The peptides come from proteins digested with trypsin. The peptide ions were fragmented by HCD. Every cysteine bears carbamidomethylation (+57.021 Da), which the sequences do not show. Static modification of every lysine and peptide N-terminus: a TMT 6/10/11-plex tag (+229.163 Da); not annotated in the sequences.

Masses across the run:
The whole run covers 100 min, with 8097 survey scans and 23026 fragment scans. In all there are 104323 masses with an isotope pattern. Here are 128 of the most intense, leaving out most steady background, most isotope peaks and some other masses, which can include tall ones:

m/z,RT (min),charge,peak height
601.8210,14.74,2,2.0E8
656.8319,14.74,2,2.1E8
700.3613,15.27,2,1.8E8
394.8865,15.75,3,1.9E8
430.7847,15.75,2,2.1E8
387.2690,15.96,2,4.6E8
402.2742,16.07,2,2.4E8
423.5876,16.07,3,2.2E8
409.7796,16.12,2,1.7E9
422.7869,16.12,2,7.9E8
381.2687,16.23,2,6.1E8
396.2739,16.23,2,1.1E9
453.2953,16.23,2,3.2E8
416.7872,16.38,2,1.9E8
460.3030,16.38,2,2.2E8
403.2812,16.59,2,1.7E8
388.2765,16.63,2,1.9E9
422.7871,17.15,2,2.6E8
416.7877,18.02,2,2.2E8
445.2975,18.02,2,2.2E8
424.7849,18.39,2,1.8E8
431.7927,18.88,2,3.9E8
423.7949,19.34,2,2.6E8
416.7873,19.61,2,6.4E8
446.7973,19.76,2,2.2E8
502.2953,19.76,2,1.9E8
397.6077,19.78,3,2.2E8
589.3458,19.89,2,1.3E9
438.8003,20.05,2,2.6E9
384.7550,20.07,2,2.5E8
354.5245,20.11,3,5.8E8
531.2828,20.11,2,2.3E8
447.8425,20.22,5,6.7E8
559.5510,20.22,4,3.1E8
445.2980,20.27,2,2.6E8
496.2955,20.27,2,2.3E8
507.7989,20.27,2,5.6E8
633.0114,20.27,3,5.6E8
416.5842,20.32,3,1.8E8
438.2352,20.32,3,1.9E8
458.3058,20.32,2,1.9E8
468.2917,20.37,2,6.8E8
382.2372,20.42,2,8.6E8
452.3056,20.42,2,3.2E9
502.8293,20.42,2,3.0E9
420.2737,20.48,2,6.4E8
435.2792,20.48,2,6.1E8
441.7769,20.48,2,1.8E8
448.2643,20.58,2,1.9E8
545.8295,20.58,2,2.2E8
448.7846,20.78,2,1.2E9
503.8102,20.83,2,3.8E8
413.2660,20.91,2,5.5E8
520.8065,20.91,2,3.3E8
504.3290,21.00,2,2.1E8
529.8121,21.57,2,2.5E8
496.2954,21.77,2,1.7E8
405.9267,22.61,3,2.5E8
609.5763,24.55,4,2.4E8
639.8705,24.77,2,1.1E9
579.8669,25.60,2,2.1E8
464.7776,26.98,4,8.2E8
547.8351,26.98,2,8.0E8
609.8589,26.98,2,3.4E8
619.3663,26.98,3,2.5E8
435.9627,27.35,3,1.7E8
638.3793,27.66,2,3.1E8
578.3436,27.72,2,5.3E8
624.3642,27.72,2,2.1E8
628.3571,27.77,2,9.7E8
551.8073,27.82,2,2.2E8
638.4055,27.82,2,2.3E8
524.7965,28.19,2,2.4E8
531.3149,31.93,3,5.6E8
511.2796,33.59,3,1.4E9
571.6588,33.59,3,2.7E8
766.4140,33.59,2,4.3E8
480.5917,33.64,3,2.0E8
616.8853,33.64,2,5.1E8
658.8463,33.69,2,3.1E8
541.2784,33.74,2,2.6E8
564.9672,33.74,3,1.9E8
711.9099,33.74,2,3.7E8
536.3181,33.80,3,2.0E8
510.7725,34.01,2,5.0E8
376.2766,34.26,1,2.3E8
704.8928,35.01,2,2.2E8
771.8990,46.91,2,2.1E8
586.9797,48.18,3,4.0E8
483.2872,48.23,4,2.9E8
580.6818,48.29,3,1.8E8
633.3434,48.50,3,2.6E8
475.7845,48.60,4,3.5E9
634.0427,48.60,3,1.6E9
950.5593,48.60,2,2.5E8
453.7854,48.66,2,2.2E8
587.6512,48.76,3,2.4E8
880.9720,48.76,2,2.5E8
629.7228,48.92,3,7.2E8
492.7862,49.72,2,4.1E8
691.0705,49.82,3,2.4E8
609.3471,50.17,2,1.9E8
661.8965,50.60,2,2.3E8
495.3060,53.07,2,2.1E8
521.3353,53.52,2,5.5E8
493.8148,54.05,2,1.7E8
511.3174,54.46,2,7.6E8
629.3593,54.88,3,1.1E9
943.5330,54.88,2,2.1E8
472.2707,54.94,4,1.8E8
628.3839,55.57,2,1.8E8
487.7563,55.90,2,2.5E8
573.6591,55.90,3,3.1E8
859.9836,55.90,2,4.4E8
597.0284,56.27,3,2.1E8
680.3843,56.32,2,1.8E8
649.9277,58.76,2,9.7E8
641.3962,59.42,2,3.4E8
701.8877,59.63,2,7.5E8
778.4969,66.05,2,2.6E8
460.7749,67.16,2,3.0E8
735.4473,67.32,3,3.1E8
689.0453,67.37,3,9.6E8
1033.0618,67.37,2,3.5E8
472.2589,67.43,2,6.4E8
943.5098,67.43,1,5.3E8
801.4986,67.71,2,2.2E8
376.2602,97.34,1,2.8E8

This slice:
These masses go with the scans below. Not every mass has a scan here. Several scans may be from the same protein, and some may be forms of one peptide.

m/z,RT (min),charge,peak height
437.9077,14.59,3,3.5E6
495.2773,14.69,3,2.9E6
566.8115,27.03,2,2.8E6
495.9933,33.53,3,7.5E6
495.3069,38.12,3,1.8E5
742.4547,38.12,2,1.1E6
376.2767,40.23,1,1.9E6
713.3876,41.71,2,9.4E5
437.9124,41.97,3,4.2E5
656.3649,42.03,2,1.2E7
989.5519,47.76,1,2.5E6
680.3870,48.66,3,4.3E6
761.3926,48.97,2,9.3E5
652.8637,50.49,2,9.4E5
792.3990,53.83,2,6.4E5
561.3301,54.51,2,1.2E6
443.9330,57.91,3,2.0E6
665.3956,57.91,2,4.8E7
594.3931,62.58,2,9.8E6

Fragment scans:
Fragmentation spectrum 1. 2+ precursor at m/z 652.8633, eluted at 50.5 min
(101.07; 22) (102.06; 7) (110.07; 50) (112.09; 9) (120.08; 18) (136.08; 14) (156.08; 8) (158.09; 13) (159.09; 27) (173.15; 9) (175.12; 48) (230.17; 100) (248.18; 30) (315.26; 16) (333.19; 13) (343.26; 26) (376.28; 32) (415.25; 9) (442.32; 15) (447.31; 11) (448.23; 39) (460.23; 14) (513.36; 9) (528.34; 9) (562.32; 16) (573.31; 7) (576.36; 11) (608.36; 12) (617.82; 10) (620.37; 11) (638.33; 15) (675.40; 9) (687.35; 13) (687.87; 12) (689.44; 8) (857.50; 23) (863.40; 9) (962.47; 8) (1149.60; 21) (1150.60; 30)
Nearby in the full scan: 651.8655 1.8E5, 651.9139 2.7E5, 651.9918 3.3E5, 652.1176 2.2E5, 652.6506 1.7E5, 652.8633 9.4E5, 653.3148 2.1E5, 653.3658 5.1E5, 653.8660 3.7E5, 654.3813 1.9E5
Matches: {"LVATGADWSR": 0.99}
Peak annotations: tag ion at 230.17; y1 at 175.12; y3 at 448.23; imm. W at 159.09; b1 at 343.26; b7 at 857.50; a1 at 315.26; b2 at 442.32; y1-NH3 at 158.09; y8 at 863.40; imm. R-NH3 at 112.09; b3 at 513.36; y9 at 962.47

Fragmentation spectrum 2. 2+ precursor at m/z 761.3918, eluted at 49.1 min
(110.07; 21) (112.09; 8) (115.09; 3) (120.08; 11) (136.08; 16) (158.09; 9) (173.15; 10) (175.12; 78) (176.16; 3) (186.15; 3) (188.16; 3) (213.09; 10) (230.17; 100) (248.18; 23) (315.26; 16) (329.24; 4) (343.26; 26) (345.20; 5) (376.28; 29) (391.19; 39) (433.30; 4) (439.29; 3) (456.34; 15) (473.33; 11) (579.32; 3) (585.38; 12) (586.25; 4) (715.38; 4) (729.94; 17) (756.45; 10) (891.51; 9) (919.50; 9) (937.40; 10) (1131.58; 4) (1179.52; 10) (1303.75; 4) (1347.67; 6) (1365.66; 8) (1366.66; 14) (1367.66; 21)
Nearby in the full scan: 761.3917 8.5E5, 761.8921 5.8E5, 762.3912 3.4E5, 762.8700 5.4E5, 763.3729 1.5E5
Matches: {"LLEGNYPDTDR": 0.99}
Peak annotations: tag ion at 230.17; y1 at 175.12; y3 at 391.19; b1 at 343.26; imm. Y at 136.08; a1 at 315.26; b2 at 456.34; b3 at 585.38; b5 at 756.45; y8 at 937.40; y10 at 1179.52; int. PD at 213.09; y1-NH3 at 158.09; a6 at 891.51; b6 at 919.50; imm. R-NH3 at 112.09; b10 at 1347.67; y5-NH3 at 586.25; b8 at 1131.58

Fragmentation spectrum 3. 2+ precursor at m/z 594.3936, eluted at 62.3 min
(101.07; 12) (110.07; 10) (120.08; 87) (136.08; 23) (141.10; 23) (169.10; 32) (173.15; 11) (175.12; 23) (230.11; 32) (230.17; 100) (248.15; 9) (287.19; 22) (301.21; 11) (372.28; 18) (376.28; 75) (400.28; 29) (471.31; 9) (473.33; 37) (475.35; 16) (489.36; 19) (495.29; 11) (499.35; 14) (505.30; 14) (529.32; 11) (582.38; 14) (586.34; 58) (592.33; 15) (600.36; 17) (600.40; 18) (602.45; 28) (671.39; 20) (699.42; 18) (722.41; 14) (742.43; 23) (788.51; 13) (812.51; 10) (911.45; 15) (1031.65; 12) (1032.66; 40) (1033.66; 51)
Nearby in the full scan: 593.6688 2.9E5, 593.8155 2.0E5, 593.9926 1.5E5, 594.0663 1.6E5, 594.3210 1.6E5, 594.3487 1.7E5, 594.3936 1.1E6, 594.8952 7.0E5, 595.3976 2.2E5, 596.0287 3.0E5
Matches: {"GIADILK": 0.75, "GLADLLK": 0.10, "GLADILK": 0.10}
Peak annotations for the leading candidate: tag ion at 230.17; y1 at 376.28; b4 at 586.34; b2 at 400.28; y3 at 602.45; b1 at 287.19; y2 at 489.36; b5 at 699.42; a2 at 372.28; y5 at 788.51; b6 at 812.51; b3 at 471.31

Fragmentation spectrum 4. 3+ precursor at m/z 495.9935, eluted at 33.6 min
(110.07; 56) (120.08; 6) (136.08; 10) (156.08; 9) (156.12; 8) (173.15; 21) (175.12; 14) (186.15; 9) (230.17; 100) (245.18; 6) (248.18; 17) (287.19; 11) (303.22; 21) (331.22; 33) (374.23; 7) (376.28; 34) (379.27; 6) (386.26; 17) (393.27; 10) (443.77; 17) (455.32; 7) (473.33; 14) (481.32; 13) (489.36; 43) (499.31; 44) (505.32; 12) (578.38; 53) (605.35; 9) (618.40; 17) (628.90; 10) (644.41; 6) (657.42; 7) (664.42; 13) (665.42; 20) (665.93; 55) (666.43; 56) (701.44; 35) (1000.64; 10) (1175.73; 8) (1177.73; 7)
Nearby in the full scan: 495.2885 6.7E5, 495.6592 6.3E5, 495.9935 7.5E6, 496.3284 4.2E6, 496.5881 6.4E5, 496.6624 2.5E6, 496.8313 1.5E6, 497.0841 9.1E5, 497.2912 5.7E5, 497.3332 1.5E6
Matches: {"TPKPDLK": 0.90}
Peak annotations: tag ion at 230.17; y6^2 at 578.38; b5^2 at 499.31; y2 at 489.36; y4 at 701.44; y1 at 376.28; b1 at 331.22; a1 at 303.22; b3^2 at 393.27; y2^2 at 245.18

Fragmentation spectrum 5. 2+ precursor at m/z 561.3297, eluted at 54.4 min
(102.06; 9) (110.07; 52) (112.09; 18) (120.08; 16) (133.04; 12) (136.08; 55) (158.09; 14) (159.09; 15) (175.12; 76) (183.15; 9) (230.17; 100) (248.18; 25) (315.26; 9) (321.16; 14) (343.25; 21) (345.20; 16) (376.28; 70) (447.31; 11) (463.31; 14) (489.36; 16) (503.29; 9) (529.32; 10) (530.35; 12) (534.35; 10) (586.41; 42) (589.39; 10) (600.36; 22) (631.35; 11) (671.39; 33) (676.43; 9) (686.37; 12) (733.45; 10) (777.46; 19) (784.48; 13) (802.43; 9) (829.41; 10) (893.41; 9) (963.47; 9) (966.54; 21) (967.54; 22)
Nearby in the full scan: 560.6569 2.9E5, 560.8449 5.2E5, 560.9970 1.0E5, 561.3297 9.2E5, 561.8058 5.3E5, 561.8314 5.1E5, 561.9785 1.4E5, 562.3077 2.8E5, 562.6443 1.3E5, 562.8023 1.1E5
Matches: {"DLAAALYR": 0.99}
Peak annotations: tag ion at 230.17; y1 at 175.12; imm. Y at 136.08; b5 at 671.39; b4 at 600.36; y7 at 777.46; imm. R-NH3 at 112.09; b1 at 345.20; y2-NH3 at 321.16; y1-NH3 at 158.09; b6 at 784.48; b3 at 529.32
Probable co-eluting peptide: LFVSGACDASAK [z=3] - y1 at 376.28; y2 at 447.31; y3 at 534.35; b3 at 589.39; b4 at 676.43; b5 at 733.45

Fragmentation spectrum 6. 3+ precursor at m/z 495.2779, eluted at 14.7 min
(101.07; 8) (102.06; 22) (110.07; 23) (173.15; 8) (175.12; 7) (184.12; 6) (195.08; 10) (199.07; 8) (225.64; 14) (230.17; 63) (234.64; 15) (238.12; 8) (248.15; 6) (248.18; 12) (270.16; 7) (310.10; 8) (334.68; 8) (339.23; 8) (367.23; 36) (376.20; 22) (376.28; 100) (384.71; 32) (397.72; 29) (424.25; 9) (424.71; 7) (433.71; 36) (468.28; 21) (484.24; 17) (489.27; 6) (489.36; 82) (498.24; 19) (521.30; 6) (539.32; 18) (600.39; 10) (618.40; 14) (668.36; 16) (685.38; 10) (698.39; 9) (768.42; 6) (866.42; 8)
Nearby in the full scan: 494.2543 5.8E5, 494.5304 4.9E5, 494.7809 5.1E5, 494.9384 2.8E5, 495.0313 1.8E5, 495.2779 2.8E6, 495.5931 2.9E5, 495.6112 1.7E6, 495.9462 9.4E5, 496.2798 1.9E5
Matches: {"M(+15.99)NIFDELK": 0.25}
Peak annotations: y1 at 376.28; y2 at 489.36; tag ion at 230.17; imm. E at 102.06; y3 at 618.40; y3-H2O at 600.39; b5 at 866.42; prec-H2O^3 at 489.27

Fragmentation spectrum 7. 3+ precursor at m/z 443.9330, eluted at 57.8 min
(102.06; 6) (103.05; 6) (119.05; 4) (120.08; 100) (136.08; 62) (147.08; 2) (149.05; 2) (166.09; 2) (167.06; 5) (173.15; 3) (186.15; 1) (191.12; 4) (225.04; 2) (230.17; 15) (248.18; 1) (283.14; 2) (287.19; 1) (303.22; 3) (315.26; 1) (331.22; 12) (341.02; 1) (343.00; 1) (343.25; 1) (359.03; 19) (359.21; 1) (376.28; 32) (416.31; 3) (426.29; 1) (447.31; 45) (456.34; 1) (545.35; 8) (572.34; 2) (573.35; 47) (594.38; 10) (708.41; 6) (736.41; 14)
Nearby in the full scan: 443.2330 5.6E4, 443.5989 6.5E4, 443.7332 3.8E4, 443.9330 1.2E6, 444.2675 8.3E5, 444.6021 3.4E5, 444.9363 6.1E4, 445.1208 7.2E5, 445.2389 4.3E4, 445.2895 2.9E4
Matches: {"TLEYFAK": 0.98}
Peak annotations: imm. F at 120.08; imm. Y at 136.08; b3 at 573.35; y2 at 447.31; y1 at 376.28; tag ion at 230.17; b4 at 736.41; b1 at 331.22; y3 at 594.38; a3 at 545.35; imm. E at 102.06; a4 at 708.41; a2 at 416.31; a1 at 303.22; b2-H2O at 426.29

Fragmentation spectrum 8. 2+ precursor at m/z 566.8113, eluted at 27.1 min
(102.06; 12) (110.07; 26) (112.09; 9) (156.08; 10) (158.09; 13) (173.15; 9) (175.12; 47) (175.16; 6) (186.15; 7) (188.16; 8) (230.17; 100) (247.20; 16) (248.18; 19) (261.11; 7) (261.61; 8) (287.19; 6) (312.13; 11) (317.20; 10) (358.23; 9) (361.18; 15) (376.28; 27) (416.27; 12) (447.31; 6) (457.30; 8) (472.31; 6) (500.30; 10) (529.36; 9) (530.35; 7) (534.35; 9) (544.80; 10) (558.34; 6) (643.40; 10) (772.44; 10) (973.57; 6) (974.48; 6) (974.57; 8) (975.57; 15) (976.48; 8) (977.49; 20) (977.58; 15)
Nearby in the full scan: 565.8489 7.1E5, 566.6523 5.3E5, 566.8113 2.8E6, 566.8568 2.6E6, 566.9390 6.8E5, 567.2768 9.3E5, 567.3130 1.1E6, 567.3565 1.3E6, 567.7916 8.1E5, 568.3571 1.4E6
Matches: {"SVLNEGER": 0.99}
Peak annotations: tag ion at 230.17; y1 at 175.12; y3 at 361.18; y1-NH3 at 158.09; b2 at 416.27; imm. E at 102.06; b1 at 317.20; b4 at 643.40; b5 at 772.44; b3 at 529.36; imm. R-NH3 at 112.09

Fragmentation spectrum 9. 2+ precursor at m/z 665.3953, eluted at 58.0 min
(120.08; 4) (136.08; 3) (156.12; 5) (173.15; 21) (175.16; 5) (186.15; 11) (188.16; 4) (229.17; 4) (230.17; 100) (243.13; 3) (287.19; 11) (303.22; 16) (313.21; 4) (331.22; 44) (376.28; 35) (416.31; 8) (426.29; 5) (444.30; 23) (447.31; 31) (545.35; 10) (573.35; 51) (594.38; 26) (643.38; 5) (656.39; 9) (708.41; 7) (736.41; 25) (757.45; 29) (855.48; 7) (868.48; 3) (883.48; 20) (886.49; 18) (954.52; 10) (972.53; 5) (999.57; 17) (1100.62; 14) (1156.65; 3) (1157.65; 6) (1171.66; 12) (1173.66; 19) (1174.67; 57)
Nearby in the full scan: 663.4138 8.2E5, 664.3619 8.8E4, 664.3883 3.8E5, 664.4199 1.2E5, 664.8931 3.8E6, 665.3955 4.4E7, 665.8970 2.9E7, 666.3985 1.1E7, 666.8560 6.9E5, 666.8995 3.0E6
Same neutral mass as scan 7, in a different charge state and at about the same time. Recurring here: that scan's b1, b3, b4, y1, y2 and y3.
Matches: {"TLEYFAK": 0.99}
Peak annotations: tag ion at 230.17; b3 at 573.35; b1 at 331.22; y1 at 376.28; y2 at 447.31; y4 at 757.45; y3 at 594.38; b4 at 736.41; b2 at 444.30; b5 at 883.48; y5 at 886.49; y6 at 999.57; a1 at 303.22; a3 at 545.35; b6 at 954.52; prec-H2O^2 at 656.39; a2 at 416.31; a4 at 708.41; a5 at 855.48; b2-H2O at 426.29; imm. F at 120.08; int. LE at 243.13; imm. Y at 136.08; y5-H2O at 868.48

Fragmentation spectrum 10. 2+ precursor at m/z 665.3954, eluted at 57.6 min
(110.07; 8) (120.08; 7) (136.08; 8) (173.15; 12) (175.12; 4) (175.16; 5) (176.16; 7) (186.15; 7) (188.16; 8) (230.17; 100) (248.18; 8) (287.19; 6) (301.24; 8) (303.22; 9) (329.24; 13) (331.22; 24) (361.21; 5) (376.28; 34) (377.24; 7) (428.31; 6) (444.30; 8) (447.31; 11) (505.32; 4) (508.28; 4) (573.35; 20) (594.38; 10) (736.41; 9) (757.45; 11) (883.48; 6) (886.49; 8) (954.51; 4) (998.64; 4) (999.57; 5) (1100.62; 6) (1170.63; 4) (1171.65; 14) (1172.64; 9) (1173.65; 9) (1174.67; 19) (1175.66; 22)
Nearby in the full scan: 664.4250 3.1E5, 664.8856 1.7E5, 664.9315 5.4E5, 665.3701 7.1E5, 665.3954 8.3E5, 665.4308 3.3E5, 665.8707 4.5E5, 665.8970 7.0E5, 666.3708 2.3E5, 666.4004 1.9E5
Same precursor as scan 9 and at about the same time. Shared peaks include scan 9's b5, b6, y1, y2, y3, y4, y5 and y6.
Matches: {"TLEYFAK": 0.99}
Peak annotations: tag ion at 230.17; y1 at 376.28; b1 at 331.22; b3 at 573.35; y2 at 447.31; y4 at 757.45; y3 at 594.38; a1 at 303.22; b4 at 736.41; y5 at 886.49; b2 at 444.30; imm. Y at 136.08; imm. F at 120.08; b5 at 883.48; y6 at 999.57; b6 at 954.51

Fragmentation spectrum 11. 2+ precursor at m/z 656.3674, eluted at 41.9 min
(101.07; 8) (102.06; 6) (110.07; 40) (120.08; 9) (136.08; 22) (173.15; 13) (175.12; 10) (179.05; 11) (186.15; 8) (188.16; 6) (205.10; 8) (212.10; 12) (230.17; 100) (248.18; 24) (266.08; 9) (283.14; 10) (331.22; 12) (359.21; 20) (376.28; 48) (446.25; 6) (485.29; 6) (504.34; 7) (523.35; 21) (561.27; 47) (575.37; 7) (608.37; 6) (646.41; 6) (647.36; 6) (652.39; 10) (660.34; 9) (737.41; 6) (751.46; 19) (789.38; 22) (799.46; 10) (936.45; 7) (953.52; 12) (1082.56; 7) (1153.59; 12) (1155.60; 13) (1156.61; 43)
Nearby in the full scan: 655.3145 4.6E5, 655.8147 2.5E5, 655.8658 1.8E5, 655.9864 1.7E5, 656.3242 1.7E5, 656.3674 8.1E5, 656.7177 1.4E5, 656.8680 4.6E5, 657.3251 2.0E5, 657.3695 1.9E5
Matches: {"ESDVEFK": 0.99}
Peak annotations: tag ion at 230.17; y1 at 376.28; b3 at 561.27; b5 at 789.38; y2 at 523.35; b1 at 359.21; y4 at 751.46; a1 at 331.22; y6 at 953.52; y3 at 652.39; b4 at 660.34; imm. F at 120.08; b6 at 936.45; prec-H2O^2 at 647.36; b2 at 446.25; imm. E at 102.06

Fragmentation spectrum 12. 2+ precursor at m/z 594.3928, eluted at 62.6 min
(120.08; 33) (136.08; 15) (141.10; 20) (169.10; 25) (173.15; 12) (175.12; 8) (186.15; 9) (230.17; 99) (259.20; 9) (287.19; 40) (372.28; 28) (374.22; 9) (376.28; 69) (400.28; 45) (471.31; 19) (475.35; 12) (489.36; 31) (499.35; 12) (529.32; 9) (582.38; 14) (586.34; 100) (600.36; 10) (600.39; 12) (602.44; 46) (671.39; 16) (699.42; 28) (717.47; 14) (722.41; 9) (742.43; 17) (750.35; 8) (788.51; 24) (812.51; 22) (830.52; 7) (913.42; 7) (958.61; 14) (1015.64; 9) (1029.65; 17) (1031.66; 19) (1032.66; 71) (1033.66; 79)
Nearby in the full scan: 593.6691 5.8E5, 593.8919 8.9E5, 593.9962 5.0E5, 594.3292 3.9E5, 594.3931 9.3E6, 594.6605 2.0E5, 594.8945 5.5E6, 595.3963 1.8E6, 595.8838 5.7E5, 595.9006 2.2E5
Matches: {"GIADILK": 0.75, "GLADLLK": 0.10, "GLADILK": 0.10}
Peak annotations for the leading candidate: b4 at 586.34; tag ion at 230.17; y1 at 376.28; y3 at 602.44; b2 at 400.28; b1 at 287.19; y2 at 489.36; a2 at 372.28; b5 at 699.42; y5 at 788.51; b6 at 812.51; b3 at 471.31; y4 at 717.47; a1 at 259.20

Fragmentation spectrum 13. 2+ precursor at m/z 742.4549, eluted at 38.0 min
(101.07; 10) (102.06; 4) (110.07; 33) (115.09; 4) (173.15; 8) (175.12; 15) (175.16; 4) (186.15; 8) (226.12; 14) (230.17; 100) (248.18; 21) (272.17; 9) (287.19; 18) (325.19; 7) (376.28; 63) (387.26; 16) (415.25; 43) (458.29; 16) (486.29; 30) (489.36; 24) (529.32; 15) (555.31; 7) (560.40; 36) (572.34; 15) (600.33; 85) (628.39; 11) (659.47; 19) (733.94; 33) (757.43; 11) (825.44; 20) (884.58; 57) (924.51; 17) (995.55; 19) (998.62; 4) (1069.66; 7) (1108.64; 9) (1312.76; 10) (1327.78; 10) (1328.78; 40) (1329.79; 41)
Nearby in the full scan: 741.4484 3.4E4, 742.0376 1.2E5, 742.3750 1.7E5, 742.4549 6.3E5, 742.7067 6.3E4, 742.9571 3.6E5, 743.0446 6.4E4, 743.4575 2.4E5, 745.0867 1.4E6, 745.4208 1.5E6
Matches: {"GQANPQVALK": 0.99}
Peak annotations: tag ion at 230.17; b4 at 600.33; y1 at 376.28; y6 at 884.58; b2 at 415.25; y3 at 560.40; prec-NH3^2 at 733.94; b3 at 486.29; y2 at 489.36; b6 at 825.44; y4 at 659.47; b8 at 995.55; b1 at 287.19; b7 at 924.51; a2 at 387.26; a3 at 458.29; a4 at 572.34; int. PQ at 226.12; imm. Q at 101.07; b9 at 1108.64; y8 at 1069.66; int. PQV at 325.19; y7 at 998.62

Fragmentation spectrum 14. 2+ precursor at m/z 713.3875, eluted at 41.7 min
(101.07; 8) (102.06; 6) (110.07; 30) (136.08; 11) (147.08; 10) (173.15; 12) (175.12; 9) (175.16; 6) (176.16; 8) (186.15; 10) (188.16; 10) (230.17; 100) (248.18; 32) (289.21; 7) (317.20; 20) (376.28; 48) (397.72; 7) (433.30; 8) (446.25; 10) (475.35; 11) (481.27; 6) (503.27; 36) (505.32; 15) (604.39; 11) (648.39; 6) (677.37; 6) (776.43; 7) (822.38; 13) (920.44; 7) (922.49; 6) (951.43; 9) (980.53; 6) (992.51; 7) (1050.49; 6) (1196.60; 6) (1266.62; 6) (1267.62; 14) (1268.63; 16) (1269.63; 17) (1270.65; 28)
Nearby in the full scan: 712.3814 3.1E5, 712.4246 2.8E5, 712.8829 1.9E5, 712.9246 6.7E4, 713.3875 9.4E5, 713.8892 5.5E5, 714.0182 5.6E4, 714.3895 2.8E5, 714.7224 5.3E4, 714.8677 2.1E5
Matches: {"SEGFGDEVK": 0.99}
Peak annotations: tag ion at 230.17; y1 at 376.28; b3 at 503.27; b1 at 317.20; b6 at 822.38; y3 at 604.39; y2 at 475.35; b2 at 446.25; b7 at 951.43; y5 at 776.43; a1 at 289.21; y7 at 980.53; imm. E at 102.06; b8 at 1050.49

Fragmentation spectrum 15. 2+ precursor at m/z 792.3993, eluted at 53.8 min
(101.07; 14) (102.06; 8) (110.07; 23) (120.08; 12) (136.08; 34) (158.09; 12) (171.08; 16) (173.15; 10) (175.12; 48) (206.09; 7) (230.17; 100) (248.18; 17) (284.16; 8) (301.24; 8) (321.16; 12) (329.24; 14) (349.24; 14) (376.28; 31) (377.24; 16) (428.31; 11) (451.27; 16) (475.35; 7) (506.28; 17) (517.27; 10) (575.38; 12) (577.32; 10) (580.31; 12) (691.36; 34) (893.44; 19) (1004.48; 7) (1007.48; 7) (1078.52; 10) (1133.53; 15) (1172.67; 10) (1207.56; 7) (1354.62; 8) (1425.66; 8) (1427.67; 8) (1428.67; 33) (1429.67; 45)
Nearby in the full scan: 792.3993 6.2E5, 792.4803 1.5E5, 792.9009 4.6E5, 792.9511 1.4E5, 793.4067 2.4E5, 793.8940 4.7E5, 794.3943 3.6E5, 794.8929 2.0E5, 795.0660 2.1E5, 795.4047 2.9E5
Matches: {"FEANPSEELYR": 0.99}
Peak annotations: tag ion at 230.17; y1 at 175.12; b4 at 691.36; imm. Y at 136.08; y7 at 893.44; b2 at 506.28; b1 at 377.24; y3 at 451.27; b8 at 1133.53; a1 at 349.24; y1-NH3 at 158.09; y2-NH3 at 321.16; y4 at 580.31; imm. F at 120.08; b3 at 577.32; y9 at 1078.52; imm. E at 102.06; y8 at 1007.48; y10 at 1207.56; b7 at 1004.48

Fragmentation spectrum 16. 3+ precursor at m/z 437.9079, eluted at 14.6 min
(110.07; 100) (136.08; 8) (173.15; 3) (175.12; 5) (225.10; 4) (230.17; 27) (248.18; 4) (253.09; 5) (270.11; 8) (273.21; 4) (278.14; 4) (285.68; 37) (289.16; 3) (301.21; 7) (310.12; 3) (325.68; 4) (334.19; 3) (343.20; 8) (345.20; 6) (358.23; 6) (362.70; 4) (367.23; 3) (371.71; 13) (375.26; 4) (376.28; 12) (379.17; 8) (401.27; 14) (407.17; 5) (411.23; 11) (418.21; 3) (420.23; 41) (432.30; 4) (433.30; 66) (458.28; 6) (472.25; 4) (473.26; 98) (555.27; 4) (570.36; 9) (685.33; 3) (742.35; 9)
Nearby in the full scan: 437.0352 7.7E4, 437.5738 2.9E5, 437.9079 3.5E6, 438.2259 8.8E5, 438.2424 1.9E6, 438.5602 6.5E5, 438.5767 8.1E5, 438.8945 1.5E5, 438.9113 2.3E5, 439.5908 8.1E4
Matches: {"AGDPGDHGK": 0.99}
Peak annotations: imm. H at 110.07; b3 at 473.26; y2 at 433.30; y6^2 at 420.23; y3^2 at 285.68; tag ion at 230.17; y5^2 at 371.71; y1 at 376.28; y6-H2O^2 at 411.23; y3 at 570.36; b6 at 742.35; int. GDP at 270.11; y4^2 at 343.20; b1 at 301.21; b2 at 358.23; int. DH at 253.09; int. PGDH at 407.17; a1 at 273.21; int. DH-CO at 225.10; y5-H2O^2 at 362.70; int. GDH at 310.12; y4-H2O^2 at 334.19

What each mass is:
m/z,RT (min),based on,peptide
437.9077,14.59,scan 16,AGDPGDHGK
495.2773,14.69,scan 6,M(+15.99)NIFDELK (only a guess)
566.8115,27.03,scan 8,SVLNEGER
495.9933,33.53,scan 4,TPKPDLK
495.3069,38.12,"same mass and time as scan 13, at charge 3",GQANPQVALK
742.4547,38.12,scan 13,GQANPQVALK
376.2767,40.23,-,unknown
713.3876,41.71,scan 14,SEGFGDEVK
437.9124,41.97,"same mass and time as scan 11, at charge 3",ESDVEFK
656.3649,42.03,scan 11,ESDVEFK
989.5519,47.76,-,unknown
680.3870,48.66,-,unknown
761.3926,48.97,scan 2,LLEGNYPDTDR
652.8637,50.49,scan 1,LVATGADWSR
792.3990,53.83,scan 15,FEANPSEELYR
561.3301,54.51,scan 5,DLAAALYR
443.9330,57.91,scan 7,TLEYFAK
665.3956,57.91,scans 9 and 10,TLEYFAK
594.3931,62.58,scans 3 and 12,GIADILK (I or L uncertain)